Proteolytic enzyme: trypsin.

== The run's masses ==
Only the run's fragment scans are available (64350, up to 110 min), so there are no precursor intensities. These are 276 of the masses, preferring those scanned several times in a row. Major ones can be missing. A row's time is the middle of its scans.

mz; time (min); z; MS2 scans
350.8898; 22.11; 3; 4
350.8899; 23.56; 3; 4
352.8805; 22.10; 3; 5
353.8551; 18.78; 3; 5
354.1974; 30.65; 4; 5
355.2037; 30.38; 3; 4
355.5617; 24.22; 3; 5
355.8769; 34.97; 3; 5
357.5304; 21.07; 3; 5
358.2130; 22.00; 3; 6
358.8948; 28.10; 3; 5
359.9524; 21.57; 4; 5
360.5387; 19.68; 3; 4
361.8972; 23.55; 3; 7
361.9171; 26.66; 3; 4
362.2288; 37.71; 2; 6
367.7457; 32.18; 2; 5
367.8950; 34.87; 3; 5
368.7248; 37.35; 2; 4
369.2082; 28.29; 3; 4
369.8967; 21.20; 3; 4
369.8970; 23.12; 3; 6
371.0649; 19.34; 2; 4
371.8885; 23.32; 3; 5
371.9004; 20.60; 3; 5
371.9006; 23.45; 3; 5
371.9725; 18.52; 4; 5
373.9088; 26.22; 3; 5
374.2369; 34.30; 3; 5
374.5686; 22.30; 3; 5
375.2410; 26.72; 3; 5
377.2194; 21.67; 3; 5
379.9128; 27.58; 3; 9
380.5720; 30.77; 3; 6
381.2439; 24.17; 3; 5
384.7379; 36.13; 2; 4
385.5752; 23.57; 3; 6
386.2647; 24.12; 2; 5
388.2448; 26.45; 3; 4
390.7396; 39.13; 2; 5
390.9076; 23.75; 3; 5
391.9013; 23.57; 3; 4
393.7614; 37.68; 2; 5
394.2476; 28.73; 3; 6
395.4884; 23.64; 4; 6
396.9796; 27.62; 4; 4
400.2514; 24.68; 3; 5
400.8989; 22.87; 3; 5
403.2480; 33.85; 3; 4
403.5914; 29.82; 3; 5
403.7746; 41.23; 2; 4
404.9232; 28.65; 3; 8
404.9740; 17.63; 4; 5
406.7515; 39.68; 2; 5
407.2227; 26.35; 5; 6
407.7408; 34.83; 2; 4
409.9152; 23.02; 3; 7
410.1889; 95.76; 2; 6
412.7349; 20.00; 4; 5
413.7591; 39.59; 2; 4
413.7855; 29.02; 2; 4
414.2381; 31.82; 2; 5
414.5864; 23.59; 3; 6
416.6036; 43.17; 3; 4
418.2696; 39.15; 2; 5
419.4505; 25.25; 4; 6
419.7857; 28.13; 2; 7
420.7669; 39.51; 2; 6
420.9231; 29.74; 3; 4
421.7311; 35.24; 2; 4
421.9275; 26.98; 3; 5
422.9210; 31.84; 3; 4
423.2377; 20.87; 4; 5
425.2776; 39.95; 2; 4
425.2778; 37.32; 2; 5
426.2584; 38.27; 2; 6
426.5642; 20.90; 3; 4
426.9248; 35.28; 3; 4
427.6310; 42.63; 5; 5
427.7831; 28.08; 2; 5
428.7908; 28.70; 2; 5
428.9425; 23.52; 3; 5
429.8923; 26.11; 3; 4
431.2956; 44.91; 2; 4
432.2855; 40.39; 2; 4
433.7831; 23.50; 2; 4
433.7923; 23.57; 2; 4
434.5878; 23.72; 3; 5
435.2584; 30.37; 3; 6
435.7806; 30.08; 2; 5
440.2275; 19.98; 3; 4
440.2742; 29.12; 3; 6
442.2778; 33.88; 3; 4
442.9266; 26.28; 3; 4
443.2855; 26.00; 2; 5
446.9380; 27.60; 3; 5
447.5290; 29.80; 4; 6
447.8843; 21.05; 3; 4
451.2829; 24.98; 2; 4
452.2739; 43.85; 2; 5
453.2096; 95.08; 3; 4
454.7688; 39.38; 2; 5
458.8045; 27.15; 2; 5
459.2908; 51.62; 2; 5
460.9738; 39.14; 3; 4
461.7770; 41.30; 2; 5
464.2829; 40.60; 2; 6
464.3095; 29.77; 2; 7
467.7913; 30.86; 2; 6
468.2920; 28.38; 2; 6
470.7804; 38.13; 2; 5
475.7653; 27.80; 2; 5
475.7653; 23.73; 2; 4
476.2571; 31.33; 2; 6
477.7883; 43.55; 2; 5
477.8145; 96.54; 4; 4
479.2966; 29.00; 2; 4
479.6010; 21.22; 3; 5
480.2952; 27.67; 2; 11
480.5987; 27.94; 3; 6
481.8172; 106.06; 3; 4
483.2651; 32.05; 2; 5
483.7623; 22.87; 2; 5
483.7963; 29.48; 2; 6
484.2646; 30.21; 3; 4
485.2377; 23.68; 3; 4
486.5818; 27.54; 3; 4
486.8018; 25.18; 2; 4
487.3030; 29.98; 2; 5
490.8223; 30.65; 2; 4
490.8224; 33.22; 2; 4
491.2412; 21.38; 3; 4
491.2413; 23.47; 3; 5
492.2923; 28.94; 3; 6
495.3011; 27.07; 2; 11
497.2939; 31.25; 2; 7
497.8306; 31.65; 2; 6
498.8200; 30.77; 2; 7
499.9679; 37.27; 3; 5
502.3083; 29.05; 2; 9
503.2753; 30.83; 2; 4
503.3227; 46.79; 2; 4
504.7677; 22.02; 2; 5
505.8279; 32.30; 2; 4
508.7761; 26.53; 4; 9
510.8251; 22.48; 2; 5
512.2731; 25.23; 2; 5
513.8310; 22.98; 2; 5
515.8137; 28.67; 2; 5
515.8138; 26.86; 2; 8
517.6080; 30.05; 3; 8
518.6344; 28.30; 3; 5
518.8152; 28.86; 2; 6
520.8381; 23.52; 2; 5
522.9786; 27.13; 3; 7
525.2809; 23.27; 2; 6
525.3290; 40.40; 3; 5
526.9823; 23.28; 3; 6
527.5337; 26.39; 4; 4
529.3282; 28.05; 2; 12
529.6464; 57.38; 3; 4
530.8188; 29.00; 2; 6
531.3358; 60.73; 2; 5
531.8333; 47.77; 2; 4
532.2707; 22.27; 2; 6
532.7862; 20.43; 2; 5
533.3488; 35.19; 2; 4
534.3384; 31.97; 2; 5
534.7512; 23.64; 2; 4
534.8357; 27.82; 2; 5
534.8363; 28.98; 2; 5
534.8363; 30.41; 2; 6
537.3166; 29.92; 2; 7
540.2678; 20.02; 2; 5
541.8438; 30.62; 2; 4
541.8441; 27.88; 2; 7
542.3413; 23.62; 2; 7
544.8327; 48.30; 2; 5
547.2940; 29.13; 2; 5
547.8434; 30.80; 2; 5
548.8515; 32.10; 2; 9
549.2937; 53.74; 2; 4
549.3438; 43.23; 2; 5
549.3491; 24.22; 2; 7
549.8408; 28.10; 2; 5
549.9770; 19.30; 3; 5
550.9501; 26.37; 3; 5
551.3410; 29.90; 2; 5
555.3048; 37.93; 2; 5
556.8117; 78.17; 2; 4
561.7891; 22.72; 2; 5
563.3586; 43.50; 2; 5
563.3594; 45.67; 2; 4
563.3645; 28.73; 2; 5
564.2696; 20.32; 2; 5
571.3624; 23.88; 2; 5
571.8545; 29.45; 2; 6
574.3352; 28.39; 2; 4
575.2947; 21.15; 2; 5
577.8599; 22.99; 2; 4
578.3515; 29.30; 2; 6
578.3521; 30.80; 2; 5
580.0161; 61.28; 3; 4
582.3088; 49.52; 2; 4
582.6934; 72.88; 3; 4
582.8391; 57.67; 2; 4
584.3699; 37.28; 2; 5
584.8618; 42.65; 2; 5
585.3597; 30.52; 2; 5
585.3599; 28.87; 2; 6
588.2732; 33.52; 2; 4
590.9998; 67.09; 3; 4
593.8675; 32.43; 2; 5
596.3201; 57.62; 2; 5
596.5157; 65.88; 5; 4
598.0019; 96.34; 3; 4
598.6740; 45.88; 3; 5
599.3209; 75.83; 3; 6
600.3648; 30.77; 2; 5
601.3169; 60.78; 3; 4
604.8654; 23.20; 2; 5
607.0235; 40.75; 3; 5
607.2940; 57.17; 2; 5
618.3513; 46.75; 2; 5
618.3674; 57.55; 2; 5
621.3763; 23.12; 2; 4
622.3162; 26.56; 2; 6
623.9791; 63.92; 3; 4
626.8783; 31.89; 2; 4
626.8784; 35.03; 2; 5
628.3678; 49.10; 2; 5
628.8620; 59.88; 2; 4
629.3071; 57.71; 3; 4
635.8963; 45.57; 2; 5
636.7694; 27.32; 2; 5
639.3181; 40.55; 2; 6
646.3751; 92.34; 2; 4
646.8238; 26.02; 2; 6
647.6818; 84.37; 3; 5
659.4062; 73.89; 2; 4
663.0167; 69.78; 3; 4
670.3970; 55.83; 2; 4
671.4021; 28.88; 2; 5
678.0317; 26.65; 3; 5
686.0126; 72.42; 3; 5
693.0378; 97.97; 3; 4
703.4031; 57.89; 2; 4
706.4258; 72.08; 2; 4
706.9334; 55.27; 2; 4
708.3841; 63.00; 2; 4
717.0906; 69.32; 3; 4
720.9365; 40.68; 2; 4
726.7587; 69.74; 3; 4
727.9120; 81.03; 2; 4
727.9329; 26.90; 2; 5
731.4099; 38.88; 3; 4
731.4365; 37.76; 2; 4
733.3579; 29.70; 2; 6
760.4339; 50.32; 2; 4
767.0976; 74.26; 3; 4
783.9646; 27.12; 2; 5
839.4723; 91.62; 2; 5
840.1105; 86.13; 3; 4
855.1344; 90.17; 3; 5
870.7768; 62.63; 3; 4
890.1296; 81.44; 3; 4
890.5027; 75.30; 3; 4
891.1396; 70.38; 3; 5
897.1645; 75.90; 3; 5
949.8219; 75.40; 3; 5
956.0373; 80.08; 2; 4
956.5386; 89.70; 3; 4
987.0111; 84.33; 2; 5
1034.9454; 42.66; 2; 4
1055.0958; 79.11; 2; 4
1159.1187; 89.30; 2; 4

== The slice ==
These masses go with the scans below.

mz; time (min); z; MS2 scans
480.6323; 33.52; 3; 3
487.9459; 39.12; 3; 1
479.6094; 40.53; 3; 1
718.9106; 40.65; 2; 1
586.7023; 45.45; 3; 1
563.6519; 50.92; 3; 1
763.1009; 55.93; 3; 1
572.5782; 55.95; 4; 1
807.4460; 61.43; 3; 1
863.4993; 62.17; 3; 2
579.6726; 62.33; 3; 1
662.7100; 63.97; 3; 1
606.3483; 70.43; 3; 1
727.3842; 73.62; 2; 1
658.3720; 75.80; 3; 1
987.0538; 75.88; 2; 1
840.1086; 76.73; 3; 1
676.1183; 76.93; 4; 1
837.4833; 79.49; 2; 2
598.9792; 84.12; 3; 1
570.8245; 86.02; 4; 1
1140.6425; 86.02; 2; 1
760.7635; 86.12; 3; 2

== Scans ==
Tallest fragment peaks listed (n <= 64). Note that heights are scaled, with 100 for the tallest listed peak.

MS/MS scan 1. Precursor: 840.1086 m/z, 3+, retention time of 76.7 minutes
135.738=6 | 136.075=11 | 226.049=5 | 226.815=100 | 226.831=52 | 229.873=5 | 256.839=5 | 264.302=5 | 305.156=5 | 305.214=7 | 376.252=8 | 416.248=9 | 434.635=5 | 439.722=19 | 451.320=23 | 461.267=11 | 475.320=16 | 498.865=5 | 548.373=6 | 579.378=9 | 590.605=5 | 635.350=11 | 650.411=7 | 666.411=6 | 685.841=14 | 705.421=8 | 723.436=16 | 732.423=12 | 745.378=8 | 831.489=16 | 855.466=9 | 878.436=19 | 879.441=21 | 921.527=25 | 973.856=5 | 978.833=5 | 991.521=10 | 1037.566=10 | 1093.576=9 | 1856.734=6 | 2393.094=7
Peak annotations: y1 451.320, y2 579.378, y3 666.411, y4 723.436, y6 921.527, y6(2+) 461.267, b1 376.252, b2 475.320, b3 635.350, b5 878.436, b6 991.521, y4-H2O 705.421, immonium Y 136.075, intact tag 305.214, b5 iso1 879.441
Assignment: (tmtpro)-AVC(cam)NELTNYLDPTGSQK(tmtpro), almost certain, 99%

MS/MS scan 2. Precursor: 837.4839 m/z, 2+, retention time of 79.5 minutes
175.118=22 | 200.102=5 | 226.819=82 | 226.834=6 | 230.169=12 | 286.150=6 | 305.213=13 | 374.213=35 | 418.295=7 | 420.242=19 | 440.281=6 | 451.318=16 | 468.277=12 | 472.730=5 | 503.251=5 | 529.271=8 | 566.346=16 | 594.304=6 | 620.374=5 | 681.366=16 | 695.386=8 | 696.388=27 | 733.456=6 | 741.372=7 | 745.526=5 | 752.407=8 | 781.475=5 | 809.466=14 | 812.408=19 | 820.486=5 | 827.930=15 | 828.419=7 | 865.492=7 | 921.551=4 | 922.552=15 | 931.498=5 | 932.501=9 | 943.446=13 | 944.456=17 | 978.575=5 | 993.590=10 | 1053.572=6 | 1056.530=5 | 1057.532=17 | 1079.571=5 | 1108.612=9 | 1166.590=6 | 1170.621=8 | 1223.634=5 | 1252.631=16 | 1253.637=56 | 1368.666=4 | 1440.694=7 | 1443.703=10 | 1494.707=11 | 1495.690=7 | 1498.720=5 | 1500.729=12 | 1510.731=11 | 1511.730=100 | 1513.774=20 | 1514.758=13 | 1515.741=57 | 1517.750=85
Peak annotations: y1 451.318, y2 566.346, y6 978.575, b1 420.242, b3 696.388, b7 1108.612, b8 1223.634, intact tag 305.213
Assignment: (tmtpro)-DIYEAVLDK(tmtpro), less likely, 35%; alternatively another sequence or form, more likely than not, 65%
Probable co-eluting peptide: (tmtpro)-DSSFAMLLEAQR, 2+, precursor 836.44. Ions: y1 175.118, y3 374.213, b3 594.304, b4 741.372, b5 812.408, y8 931.498, b6 943.446, b7 1056.530, y11 1252.631

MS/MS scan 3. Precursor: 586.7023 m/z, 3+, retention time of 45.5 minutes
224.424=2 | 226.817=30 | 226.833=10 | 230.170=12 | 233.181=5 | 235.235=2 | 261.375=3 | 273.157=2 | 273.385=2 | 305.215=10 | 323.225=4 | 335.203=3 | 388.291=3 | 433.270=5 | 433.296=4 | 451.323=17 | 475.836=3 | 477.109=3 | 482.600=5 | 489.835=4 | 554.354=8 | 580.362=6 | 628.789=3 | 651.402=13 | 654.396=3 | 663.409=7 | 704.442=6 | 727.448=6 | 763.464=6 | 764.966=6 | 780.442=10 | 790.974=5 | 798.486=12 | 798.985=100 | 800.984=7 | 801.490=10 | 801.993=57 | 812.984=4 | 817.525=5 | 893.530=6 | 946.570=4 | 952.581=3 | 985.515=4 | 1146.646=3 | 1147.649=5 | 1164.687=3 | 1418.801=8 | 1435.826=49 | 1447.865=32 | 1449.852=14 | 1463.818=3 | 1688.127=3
Peak annotations: y1 451.323, y2 580.362, y3 651.402, y4 780.442, y5 893.530, y6(2+) 663.409, b1 433.270, b2(2+) 433.296, b3(2+) 489.835, b4(2+) 554.354, b6(2+) 654.396, intact tag 305.215
Assignment: (tmtpro)-QK(tmtpro)LEAEK(tmtpro), highly likely, 95%

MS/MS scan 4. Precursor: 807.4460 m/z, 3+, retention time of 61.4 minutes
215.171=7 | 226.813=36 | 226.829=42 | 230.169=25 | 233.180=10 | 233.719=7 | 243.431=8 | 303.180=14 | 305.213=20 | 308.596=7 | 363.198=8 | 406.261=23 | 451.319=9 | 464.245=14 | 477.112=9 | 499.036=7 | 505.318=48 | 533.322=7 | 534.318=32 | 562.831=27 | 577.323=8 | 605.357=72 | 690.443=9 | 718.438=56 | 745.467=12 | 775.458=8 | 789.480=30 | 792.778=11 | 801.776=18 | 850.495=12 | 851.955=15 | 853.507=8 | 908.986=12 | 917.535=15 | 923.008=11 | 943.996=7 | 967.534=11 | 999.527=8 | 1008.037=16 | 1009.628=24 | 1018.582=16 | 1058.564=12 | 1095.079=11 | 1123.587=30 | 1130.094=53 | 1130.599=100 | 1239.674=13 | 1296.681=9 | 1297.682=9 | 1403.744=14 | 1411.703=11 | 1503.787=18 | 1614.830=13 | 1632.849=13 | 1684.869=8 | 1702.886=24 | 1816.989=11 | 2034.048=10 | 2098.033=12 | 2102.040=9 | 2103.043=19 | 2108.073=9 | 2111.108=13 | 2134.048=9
Peak annotations: y3 363.198, y4 464.245, y5 577.323, y6 1009.628, y6(2+) 505.318, y7(2+) 562.831, y8 1239.674, y10 1503.787, y12 1702.886, y12(2+) 851.955, y15(2+) 1008.037, b1 406.261, b2 534.318, b3 605.357, b4 718.438, b5 789.480, b6 917.535, b7 1018.582, b9 1296.681, b10 1411.703, y11-NH3 1614.830, y12-H2O 1684.869, y15-NH3(2+) 999.527, a4 690.443, p-NH3(3+) 801.776, intact tag 305.213, b9 iso1 1297.682
Assignment: (tmtpro)-TQALAQTYDDK(tmtpro)LTSTR, almost certain, 99%

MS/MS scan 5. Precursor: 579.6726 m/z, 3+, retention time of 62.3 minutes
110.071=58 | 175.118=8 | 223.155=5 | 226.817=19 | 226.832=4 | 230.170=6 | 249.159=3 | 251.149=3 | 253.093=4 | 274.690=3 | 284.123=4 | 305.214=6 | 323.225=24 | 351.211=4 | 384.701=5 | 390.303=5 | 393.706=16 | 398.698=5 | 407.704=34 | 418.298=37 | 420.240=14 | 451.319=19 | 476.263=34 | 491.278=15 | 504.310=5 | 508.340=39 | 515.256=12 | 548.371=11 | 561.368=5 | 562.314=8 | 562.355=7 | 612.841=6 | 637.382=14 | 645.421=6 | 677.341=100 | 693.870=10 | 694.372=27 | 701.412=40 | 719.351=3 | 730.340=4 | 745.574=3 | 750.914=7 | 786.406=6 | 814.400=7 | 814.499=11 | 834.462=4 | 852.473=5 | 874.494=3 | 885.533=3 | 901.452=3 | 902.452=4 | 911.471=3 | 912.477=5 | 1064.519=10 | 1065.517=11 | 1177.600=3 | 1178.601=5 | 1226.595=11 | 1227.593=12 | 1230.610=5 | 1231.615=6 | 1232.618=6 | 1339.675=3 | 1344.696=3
Peak annotations: y1 451.319, y2 508.340, y3 637.382, y6 852.473, b1 418.298, b4 701.412, b5 814.499, b6 885.533, y6-H2O 834.462, a1 390.303, int. PEG 284.123, intact tag 305.214
Assignment: (tmtpro)-IPEGLAGGTEGK(tmtpro), almost certain, 99%

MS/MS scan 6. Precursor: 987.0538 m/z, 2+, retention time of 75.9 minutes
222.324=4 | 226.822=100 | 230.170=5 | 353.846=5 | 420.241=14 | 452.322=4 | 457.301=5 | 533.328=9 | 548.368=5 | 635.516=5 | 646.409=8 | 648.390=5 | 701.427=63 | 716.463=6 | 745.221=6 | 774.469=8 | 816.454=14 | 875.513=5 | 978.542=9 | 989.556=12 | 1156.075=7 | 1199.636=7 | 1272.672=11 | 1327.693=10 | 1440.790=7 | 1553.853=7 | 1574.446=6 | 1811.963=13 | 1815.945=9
Peak annotations: y7 701.427, y8 816.454, y12 1199.636, y14 1327.693, y15 1440.790, y16 1553.853, b1 420.241, b2 533.328, b3 646.409, b5 774.469, b6 875.513, b7 989.556, b10 1272.672, p-NH3(2+) 978.542
Assignment: (tmtpro)-DLLGATNPAN(deam)ALAGTLR, almost certain, 99%

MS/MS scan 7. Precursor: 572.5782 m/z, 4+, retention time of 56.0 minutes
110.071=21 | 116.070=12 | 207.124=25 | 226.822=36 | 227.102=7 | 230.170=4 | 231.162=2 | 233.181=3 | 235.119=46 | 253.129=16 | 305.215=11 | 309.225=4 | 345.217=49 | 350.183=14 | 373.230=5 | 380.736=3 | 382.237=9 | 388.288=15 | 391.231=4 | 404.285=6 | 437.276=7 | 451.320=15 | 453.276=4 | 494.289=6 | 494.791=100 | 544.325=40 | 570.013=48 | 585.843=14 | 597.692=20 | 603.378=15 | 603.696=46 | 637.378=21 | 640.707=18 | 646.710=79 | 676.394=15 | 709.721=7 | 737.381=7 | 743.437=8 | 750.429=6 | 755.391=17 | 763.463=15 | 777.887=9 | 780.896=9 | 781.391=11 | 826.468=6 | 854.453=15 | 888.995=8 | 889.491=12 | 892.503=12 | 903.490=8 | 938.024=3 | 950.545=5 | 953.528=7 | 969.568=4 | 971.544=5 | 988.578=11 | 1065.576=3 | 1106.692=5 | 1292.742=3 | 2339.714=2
Peak annotations: y1 116.070, y2 253.129, y3 350.183, b1(2+) 231.162, b3(2+) 345.217, b4(2+) 380.736, b5(2+) 437.276, b6 988.578, b6(2+) 494.791, b7(2+) 544.325, b10(3+) 570.013, b11(3+) 603.696, b12(2+) 969.568, b12(3+) 646.710, y2-H2O 235.119, b4-NH3 743.437, b6-NH3 971.544, b8-H2O(2+) 585.843, int. EP 227.102, int. SK(tmtpro)TE 750.429, immonium H 110.071, intact tag 305.215
Assignment: (tmtpro)-RIDAIDVTSK(tmtpro)TEPHP, almost certain, 99%

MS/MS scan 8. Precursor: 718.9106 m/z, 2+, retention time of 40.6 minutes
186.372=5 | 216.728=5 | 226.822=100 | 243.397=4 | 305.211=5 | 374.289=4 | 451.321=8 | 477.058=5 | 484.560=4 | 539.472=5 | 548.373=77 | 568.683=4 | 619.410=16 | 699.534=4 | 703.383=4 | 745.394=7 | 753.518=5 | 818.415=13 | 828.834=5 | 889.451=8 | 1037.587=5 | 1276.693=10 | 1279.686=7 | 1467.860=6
Peak annotations: y1 451.321, y2 548.373, y3 619.410, b3 703.383, b4 818.415, b5 889.451
Assignment: (tmtpro)-FNHDAPK(tmtpro), highly likely, 95%

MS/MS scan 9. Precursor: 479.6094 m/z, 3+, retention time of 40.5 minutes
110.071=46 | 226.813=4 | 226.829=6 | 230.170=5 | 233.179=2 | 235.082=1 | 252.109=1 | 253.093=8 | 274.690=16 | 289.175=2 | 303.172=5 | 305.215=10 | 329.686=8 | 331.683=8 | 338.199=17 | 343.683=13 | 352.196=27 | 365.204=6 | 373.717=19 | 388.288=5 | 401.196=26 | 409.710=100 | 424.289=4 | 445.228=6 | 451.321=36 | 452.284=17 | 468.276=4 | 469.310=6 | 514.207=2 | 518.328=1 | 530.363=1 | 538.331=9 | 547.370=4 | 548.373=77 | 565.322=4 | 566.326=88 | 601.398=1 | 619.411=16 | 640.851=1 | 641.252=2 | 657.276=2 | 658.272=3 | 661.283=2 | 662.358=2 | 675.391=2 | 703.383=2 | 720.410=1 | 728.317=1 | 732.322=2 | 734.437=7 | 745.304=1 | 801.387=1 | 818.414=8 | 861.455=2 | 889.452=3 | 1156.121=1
The same neutral mass as scan 8, at another charge and at about the same time. Recurring here: scan 8's b3, b4, b5, y1, y2 and y3.
Peak annotations: y1 451.321, y2 548.373, y2(2+) 274.690, y3 619.411, y4 734.437, b1 452.284, b2 566.326, b3 703.383, b3(2+) 352.196, b4 818.414, b4(2+) 409.710, b5 889.452, b5(2+) 445.228, y2-H2O 530.363, y3-H2O 601.398, b3-NH3(2+) 343.683, b4-NH3 801.387, b4-NH3(2+) 401.196, a1 424.289, a2 538.331, a3 675.391, a5 861.455, int. NH 252.109, int. HD 253.093, immonium H 110.071, intact tag 305.215
Assignment: (tmtpro)-FNHDAPK(tmtpro), almost certain, 99%

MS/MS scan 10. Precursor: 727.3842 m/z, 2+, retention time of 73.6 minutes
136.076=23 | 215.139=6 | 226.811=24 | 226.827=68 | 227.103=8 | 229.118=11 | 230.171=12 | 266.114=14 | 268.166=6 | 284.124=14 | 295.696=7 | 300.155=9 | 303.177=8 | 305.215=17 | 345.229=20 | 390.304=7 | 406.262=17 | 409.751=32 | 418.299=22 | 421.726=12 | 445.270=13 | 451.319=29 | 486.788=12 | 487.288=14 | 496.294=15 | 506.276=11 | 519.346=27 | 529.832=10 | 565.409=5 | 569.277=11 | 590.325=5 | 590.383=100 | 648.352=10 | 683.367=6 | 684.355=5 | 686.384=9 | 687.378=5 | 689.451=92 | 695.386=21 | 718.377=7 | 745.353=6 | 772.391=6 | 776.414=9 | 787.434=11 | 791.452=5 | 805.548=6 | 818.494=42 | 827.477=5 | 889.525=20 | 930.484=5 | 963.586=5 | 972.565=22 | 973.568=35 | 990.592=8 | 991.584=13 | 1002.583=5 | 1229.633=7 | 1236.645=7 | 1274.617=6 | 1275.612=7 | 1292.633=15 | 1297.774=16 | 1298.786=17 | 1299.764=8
Peak annotations: no ion series assigned
Assignment: no confident match

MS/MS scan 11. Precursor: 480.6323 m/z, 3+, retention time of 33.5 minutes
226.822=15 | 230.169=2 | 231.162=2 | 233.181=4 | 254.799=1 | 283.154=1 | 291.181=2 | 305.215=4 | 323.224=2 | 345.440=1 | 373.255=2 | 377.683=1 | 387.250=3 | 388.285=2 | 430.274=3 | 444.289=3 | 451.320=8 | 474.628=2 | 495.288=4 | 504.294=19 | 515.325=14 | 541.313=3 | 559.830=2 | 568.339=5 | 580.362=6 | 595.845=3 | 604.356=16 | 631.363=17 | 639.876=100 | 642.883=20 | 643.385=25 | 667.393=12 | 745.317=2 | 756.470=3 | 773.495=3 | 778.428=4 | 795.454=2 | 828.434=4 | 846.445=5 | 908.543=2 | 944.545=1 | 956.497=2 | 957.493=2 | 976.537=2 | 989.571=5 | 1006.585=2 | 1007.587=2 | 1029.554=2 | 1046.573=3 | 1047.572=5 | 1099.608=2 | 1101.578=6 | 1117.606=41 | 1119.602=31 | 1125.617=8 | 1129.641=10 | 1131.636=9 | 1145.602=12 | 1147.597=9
Peak annotations: y1 451.320, y2 580.362, y3 667.393, y4 795.454, y5 908.543, b1(2+) 231.162, b3(2+) 323.224, b4 773.495, b4(2+) 387.250, b6 989.571, b6(2+) 495.288, y4-NH3 778.428, b2-NH3 515.325, b4-NH3 756.470, p-H2O(3+) 474.628, intact tag 305.215
Assignment: (tmtpro)-RAIQSEK(tmtpro), highly likely, 90%

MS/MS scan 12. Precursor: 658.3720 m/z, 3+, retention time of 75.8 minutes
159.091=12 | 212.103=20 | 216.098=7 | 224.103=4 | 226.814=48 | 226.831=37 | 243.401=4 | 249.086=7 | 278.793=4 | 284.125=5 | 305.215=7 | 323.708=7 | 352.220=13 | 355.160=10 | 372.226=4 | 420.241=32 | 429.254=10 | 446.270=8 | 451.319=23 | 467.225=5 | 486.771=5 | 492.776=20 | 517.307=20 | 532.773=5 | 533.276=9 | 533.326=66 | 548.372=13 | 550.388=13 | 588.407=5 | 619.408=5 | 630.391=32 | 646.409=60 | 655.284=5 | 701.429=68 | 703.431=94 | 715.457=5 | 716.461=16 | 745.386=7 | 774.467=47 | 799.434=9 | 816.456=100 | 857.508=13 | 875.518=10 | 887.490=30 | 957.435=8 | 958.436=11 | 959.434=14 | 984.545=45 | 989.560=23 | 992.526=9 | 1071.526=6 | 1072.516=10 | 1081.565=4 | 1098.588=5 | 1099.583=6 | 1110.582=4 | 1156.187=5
The same neutral mass as scan 6, in a different charge state and at about the same time. Shared peaks include that scan's b1, b2, b3, b5, b6, b7, y7 and y8.
Peak annotations: y4 446.270, y5 517.307, y6 630.391, y7 701.429, y8 816.456, y9 887.490, y10 984.545, y10(2+) 492.776, y11 1098.588, b1 420.241, b2 533.326, b3 646.409, b4 703.431, b5 774.467, b6 875.518, b7 989.560, y3-NH3 372.226, y8-NH3 799.434, y11-NH3 1081.565, b6-H2O 857.508, int. NP 212.103, int. TN 216.098, int. PAN(deam) 284.125, int. PAN(deam)A 355.160, intact tag 305.215, y11 iso1 1099.583
Assignment: (tmtpro)-DLLGATNPAN(deam)ALAGTLR, almost certain, 99%

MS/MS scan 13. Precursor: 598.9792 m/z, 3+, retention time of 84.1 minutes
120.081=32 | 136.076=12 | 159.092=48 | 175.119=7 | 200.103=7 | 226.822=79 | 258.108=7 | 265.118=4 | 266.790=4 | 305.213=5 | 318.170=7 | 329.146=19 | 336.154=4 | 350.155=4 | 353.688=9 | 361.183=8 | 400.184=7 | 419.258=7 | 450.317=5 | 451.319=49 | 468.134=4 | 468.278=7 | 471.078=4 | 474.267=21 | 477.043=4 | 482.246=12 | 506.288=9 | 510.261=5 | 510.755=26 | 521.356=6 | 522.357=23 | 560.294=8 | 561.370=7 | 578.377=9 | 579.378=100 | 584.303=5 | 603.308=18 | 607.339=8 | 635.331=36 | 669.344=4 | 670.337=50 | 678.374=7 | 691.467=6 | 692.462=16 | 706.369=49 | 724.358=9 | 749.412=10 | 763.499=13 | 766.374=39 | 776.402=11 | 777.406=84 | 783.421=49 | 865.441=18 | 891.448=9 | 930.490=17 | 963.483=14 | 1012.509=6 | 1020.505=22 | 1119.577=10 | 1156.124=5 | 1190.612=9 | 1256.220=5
Peak annotations: y1 175.119, y3 361.183, y4 474.267, y5 603.308, y6 766.374, y7 865.441, y8 1012.509, b1 468.278, b3 670.337, b4 783.421, b5 930.490, immonium F 120.081, immonium Y 136.076, intact tag 305.213
Assignment: (tmtpro)-YSDLFVYELGER, almost certain, 99%
Probable co-eluting peptide: (tmtpro)-NSEAAWGVAQEAIAIGAK(tmtpro), 4+, precursor 599.34. Ions: y1 451.319, b2 506.288, y2 522.357, y3 579.378, b3 635.331, y4 692.462, b4 706.369, y5 763.499, b5 777.406, b6 963.483, b7 1020.505, b8 1119.577, b9 1190.612

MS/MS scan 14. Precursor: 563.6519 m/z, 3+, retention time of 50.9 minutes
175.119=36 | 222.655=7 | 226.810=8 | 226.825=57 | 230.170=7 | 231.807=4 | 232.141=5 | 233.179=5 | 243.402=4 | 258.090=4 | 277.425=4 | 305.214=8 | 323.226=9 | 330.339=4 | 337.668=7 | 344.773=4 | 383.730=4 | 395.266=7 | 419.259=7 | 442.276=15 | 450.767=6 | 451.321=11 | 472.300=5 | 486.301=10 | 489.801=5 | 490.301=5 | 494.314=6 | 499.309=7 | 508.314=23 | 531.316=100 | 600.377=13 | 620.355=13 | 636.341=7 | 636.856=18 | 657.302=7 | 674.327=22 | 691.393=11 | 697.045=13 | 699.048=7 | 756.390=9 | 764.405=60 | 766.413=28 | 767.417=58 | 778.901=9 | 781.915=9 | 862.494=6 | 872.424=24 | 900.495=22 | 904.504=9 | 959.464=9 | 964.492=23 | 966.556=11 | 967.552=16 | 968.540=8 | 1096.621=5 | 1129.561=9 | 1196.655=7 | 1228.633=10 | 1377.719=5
Peak annotations: y1 175.119, y5 674.327, y5(2+) 337.668, y7 872.424, y8 959.464, y10 1129.561, y11 1228.633, b7(2+) 508.314, b9(2+) 636.856, y5-NH3 657.302, b3-NH3 600.377, b7-H2O(2+) 499.309, intact tag 305.214
Assignment: (tmtpro)-RVGLSPTPC(cam)LER, almost certain, 99%

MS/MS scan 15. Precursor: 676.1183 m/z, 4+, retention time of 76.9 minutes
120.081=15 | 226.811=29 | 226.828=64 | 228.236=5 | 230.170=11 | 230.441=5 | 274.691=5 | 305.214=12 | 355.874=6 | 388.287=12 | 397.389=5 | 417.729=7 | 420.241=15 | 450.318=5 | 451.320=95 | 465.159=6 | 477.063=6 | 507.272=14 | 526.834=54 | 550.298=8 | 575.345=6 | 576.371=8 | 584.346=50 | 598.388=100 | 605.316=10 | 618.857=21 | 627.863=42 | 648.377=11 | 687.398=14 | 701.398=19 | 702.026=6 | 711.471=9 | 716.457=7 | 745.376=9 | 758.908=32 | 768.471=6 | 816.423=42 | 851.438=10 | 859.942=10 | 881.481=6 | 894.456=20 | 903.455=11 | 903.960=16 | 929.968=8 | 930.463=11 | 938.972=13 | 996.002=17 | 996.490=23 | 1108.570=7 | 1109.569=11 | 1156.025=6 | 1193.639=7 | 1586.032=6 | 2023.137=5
Peak annotations: y1 451.320, y2 598.388, y3 711.471, b1 420.241, b2 507.272, b4(2+) 526.834, b5(2+) 584.346, b6(2+) 627.863, b7(2+) 701.398, b8(2+) 758.908, b9(2+) 816.423, b10(2+) 859.942, b11(2+) 903.455, b12(2+) 938.972, b13(2+) 996.002, b5-H2O(2+) 575.345, b6-H2O(2+) 618.857, b11-H2O(2+) 894.456, b12-H2O(2+) 929.968, b12-NH3(2+) 930.463, int. DSFD 465.159, immonium F 120.081, intact tag 305.214, b11(2+) iso1 903.960
Assignment: (tmtpro)-DSLK(tmtpro)DSFDDSSANLFK(tmtpro), almost certain, 99%

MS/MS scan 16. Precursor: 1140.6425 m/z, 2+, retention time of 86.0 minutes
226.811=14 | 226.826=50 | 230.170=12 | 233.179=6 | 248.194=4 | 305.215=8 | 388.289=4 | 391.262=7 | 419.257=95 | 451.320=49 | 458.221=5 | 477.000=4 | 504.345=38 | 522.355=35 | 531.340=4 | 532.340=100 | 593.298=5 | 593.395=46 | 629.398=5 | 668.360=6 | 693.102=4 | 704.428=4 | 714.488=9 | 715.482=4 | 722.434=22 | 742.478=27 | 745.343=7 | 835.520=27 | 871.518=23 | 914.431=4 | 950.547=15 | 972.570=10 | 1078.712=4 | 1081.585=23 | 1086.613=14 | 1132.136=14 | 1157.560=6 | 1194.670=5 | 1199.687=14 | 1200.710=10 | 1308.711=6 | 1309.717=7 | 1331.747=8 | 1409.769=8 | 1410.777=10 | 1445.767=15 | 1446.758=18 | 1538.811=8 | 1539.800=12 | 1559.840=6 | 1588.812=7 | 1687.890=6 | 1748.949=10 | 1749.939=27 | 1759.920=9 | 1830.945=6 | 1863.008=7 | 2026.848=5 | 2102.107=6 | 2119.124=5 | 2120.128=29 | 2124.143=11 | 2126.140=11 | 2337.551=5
Peak annotations: y1 451.320, y2 522.355, y3 593.395, y4 722.434, y5 835.520, y6 950.547, y7 1081.585, y8 1194.670, y9 1308.711, y10 1409.769, y11 1538.811, y13 1748.949, b1 419.257, b2 532.340, b3 629.398, b4 742.478, b5 871.518, b6 972.570, b7 1086.613, b8 1199.687, b10 1445.767, b12 1687.890, y4-H2O 704.428, a1 391.262, a2 504.345, a4 714.488, p-NH3(2+) 1132.136, int. IETN 458.221, int. PIETNI 668.360, intact tag 305.215, y9 iso1 1309.717, y10 iso1 1410.777
Assignment: (tmtpro)-NLPIETNIMDLEAAK(tmtpro), almost certain, 99%

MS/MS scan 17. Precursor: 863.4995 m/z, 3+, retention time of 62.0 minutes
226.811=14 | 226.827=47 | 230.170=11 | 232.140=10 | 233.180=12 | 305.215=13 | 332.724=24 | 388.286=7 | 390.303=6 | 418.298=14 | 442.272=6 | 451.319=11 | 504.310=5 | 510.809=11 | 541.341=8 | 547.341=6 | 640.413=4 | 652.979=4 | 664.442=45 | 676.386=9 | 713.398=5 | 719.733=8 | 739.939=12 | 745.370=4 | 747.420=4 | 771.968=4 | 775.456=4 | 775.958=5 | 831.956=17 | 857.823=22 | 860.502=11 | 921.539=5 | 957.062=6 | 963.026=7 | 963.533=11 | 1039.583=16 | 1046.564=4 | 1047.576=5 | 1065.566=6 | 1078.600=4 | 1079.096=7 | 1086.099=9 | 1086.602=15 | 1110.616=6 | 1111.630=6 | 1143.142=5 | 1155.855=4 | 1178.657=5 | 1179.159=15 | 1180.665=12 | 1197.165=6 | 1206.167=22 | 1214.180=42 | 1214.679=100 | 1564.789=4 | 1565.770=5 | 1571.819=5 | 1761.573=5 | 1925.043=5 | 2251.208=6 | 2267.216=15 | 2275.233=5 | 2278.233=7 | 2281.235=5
Peak annotations: y1 451.319, y3 664.442, y3(2+) 332.724, y6 1039.583, y7 1110.616, y8(2+) 771.968, y11(2+) 921.539, y12(2+) 957.062, y14(2+) 1086.099, b1 418.298, b2 547.341, b3 676.386, b4 747.420, b5 860.502, b7 1046.564, b8(2+) 739.939, b9(2+) 775.456, b12 1925.043, b12(2+) 963.026, a1 390.303, p-NH3(3+) 857.823, intact tag 305.215, b9(2+) iso1 775.958, b12(2+) iso1 963.533, b7 iso1 1047.576, y14(2+) iso1 1086.602
Assignment: (tmtpro)-IEEALGEK(tmtpro)APYN(deam)GRK(tmtpro), almost certain, 99%

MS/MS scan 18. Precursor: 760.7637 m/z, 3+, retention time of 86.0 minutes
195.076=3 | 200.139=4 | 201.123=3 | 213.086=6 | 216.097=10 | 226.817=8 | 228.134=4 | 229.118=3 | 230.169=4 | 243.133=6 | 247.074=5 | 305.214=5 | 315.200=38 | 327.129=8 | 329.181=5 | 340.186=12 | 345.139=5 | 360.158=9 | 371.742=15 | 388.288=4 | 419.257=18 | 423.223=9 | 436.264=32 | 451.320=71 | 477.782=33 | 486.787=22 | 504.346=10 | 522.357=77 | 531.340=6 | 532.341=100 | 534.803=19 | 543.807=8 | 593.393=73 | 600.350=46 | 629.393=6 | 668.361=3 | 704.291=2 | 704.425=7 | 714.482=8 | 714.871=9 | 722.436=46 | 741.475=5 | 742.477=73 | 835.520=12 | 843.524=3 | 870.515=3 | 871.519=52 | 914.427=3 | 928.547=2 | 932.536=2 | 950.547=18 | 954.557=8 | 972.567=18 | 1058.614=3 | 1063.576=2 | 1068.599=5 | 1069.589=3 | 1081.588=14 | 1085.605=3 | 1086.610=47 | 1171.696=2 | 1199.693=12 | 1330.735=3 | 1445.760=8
Same neutral mass as scan 16, at another charge and at about the same time. Recurring here: scan 16's b10, y1, y2, y3, y4, y5, y6 and y7.
Peak annotations: y1 451.320, y2 522.357, y3 593.393, y4 722.436, y5 835.520, y6 950.547, y7 1081.588, b1 419.257, b2 532.341, b3 629.393, b4 742.477, b5 871.519, b6 972.567, b7 1086.610, b8 1199.693, b9 1330.735, b10 1445.760, y4-H2O 704.425, y6-H2O 932.536, y7-H2O 1063.576, b6-H2O 954.557, b7-H2O 1068.599, b7-NH3 1069.589, a2 504.346, a4 714.482, a5 843.524, a7 1058.614, a8 1171.696, int. NI-CO 200.139, int. DL-CO 201.123, int. TN 216.097, int. NI 228.134, int. DL 229.118, int. IE 243.133, int. MD 247.074, int. ETN-H2O 327.129, int. TNI 329.181, int. PIE 340.186, int. ETN 345.139, int. IMD 360.158, int. PIETNI 668.361, intact tag 305.214
Assignment: (tmtpro)-NLPIETNIMDLEAAK(tmtpro), almost certain, 99%

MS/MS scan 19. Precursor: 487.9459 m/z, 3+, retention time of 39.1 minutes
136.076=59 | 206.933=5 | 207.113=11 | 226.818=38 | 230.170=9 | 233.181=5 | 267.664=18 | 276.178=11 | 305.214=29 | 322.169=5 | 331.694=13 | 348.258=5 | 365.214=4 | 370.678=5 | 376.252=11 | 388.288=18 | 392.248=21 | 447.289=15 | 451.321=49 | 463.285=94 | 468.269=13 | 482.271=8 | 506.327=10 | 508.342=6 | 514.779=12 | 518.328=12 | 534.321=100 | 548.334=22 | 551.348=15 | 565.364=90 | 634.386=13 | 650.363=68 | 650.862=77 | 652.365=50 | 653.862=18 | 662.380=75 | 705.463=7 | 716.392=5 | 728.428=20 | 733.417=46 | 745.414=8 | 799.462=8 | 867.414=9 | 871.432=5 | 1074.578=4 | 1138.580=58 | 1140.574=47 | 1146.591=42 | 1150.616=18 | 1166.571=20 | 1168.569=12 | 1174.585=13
Peak annotations: y1 451.321, y2 565.364, y3 728.428, y4 799.462, b1 392.248, b2 463.285, b3 534.321, b4 662.380, b5 733.417, y2-NH3 548.334, b5-NH3 716.392, a3 506.327, a4 634.386, immonium Y 136.076, intact tag 305.214
Assignment: (tmtpro)-SAAQAYNK(tmtpro) picked at isotope +1, highly likely, 90%

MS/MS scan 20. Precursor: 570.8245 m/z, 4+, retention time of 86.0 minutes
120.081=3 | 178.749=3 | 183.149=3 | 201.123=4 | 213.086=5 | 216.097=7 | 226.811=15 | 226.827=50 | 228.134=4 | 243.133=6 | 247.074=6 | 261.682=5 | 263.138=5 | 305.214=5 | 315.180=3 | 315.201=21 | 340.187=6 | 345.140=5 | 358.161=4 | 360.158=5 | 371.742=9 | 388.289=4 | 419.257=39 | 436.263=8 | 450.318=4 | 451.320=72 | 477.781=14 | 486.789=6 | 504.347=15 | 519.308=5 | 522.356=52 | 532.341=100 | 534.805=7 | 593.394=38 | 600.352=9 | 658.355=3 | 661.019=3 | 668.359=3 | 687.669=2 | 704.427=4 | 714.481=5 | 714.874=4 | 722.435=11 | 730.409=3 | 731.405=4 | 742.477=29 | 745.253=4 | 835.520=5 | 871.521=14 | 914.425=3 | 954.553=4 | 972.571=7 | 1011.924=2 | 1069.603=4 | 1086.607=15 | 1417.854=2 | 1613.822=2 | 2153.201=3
The same neutral mass as scan 18, at another charge and at about the same time. The peaks in common include scan 18's b5, b6, b7, y1, y2, y3, y4 and y5.
Peak annotations: y1 451.320, y2 522.356, y2(2+) 261.682, y3 593.394, y4 722.435, y5 835.520, b1 419.257, b2 532.341, b4 742.477, b5 871.521, b6 972.571, b7 1086.607, y4-H2O 704.427, b6-H2O 954.553, a2 504.347, a4 714.481, int. TN 216.097, int. NI 228.134, int. IE 243.133, int. MD 247.074, int. PIE 340.187, int. ETN 345.140, int. DLE 358.161, int. IMD 360.158, int. PIETNI 668.359, intact tag 305.214
Assignment: (tmtpro)-NLPIETNIMDLEAAK(tmtpro), almost certain, 99%

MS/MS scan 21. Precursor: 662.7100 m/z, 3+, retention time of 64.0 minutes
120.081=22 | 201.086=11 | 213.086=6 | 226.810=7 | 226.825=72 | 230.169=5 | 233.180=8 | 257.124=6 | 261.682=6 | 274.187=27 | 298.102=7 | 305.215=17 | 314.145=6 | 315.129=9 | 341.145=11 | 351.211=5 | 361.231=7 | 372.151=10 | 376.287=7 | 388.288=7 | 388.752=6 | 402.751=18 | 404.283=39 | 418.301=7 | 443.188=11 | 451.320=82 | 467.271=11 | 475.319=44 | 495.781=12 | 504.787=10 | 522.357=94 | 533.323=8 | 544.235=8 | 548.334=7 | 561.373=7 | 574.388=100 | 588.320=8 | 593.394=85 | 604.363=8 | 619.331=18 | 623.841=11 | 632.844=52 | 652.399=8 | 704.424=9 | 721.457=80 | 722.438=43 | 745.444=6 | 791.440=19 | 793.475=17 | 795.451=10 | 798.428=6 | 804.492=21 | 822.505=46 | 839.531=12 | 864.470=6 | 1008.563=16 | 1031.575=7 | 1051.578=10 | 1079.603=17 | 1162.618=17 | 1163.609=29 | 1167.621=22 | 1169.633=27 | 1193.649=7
Peak annotations: y1 451.320, y2 522.357, y2(2+) 261.682, y3 593.394, y4 722.438, y5 793.475, b1 404.283, b2 475.319, b3 574.388, b4 721.457, b5 822.505, b7 1008.563, b8 1079.603, b9 1193.649, y4-H2O 704.424, b5-H2O 804.492, a1 376.287, int. AE 201.086, int. ANA 257.124, int. GANA 314.145, int. NAE 315.129, int. Q(deam)GAN 372.151, immonium F 120.081, intact tag 305.215
Assignment: (tmtpro)-VAVFTQ(deam)GANAEAAK(tmtpro), highly likely, 95%

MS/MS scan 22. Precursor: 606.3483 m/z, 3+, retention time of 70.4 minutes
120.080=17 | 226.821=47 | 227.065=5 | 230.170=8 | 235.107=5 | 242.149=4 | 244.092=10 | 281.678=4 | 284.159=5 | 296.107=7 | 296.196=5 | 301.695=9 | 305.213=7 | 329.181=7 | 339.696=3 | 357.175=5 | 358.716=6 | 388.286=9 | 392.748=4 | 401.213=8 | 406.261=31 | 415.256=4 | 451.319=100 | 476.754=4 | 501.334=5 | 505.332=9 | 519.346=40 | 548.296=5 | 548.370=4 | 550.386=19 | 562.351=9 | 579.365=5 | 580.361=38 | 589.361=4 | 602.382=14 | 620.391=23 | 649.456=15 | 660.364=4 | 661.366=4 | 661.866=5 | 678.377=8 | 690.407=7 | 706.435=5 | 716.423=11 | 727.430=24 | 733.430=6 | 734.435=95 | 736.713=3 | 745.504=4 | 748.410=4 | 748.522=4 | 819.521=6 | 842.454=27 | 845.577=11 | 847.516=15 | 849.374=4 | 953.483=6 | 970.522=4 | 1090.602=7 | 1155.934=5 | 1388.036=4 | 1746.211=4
Peak annotations: y1 451.319, y2 580.361, y3 727.430, y4 842.454, y5 970.522, b1 406.261, b2 519.346, b3 620.391, b4 734.435, b5 847.516, b7 1090.602, y2-H2O 562.351, y2-H2O(2+) 281.678, y5-NH3 953.483, y5-H2O(2+) 476.754, b2-H2O 501.334, b3-H2O 602.382, b4-H2O 716.423, a4 706.435, a5 819.521, int. LQ 242.149, int. QD 244.092, int. ITN 329.181, int. LQD 357.175, immonium F 120.080, intact tag 305.213
Assignment: (tmtpro)-TITNLQDFEK(tmtpro), almost certain, 99%

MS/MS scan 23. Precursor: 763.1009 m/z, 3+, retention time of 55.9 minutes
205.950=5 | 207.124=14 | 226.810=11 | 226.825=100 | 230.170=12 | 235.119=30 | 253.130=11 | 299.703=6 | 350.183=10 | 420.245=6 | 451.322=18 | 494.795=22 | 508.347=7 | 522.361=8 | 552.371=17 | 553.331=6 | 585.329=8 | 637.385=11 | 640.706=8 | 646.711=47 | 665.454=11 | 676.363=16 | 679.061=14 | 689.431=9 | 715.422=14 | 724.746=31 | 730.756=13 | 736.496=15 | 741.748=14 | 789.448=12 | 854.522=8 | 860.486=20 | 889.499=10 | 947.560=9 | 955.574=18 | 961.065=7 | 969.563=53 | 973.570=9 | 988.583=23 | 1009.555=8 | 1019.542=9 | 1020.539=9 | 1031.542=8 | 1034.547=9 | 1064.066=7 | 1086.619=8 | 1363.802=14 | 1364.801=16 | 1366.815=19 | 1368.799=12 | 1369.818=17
Same neutral mass as scan 7, in a different charge state and at about the same time. The peaks in common include scan 7's b6, b6(2+), b12(2+), y2 and y3.
Peak annotations: y2 253.130, y3 350.183, b3 689.431, b6 988.583, b6(2+) 494.795, b10(2+) 854.522, b12(2+) 969.563, b14(2+) 1086.619, y2-H2O 235.119, b12-NH3(2+) 961.065
Assignment: (tmtpro)-RIDAIDVTSK(tmtpro)TEPHP, highly likely, 90%

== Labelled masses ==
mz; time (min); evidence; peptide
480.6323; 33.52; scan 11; (tmtpro)-RAIQSEK(tmtpro)
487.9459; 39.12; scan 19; (tmtpro)-SAAQAYNK(tmtpro) picked at isotope +1
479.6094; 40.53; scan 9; (tmtpro)-FNHDAPK(tmtpro)
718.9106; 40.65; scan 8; (tmtpro)-FNHDAPK(tmtpro)
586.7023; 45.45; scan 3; (tmtpro)-QK(tmtpro)LEAEK(tmtpro)
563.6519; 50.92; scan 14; (tmtpro)-RVGLSPTPC(cam)LER
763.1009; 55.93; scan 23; (tmtpro)-RIDAIDVTSK(tmtpro)TEPHP
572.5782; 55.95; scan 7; (tmtpro)-RIDAIDVTSK(tmtpro)TEPHP
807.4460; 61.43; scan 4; (tmtpro)-TQALAQTYDDK(tmtpro)LTSTR
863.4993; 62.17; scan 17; (tmtpro)-IEEALGEK(tmtpro)APYN(deam)GRK(tmtpro)
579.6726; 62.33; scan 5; (tmtpro)-IPEGLAGGTEGK(tmtpro)
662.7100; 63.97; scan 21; (tmtpro)-VAVFTQ(deam)GANAEAAK(tmtpro)
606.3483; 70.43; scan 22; (tmtpro)-TITNLQDFEK(tmtpro)
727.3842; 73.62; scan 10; no label
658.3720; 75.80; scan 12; (tmtpro)-DLLGATNPAN(deam)ALAGTLR
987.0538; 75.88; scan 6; (tmtpro)-DLLGATNPAN(deam)ALAGTLR
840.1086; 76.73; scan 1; (tmtpro)-AVC(cam)NELTNYLDPTGSQK(tmtpro)
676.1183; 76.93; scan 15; (tmtpro)-DSLK(tmtpro)DSFDDSSANLFK(tmtpro)
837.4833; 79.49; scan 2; (tmtpro)-DIYEAVLDK(tmtpro) (only a guess)
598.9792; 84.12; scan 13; (tmtpro)-YSDLFVYELGER
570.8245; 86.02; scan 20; (tmtpro)-NLPIETNIMDLEAAK(tmtpro)
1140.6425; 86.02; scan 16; (tmtpro)-NLPIETNIMDLEAAK(tmtpro)
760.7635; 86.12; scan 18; (tmtpro)-NLPIETNIMDLEAAK(tmtpro)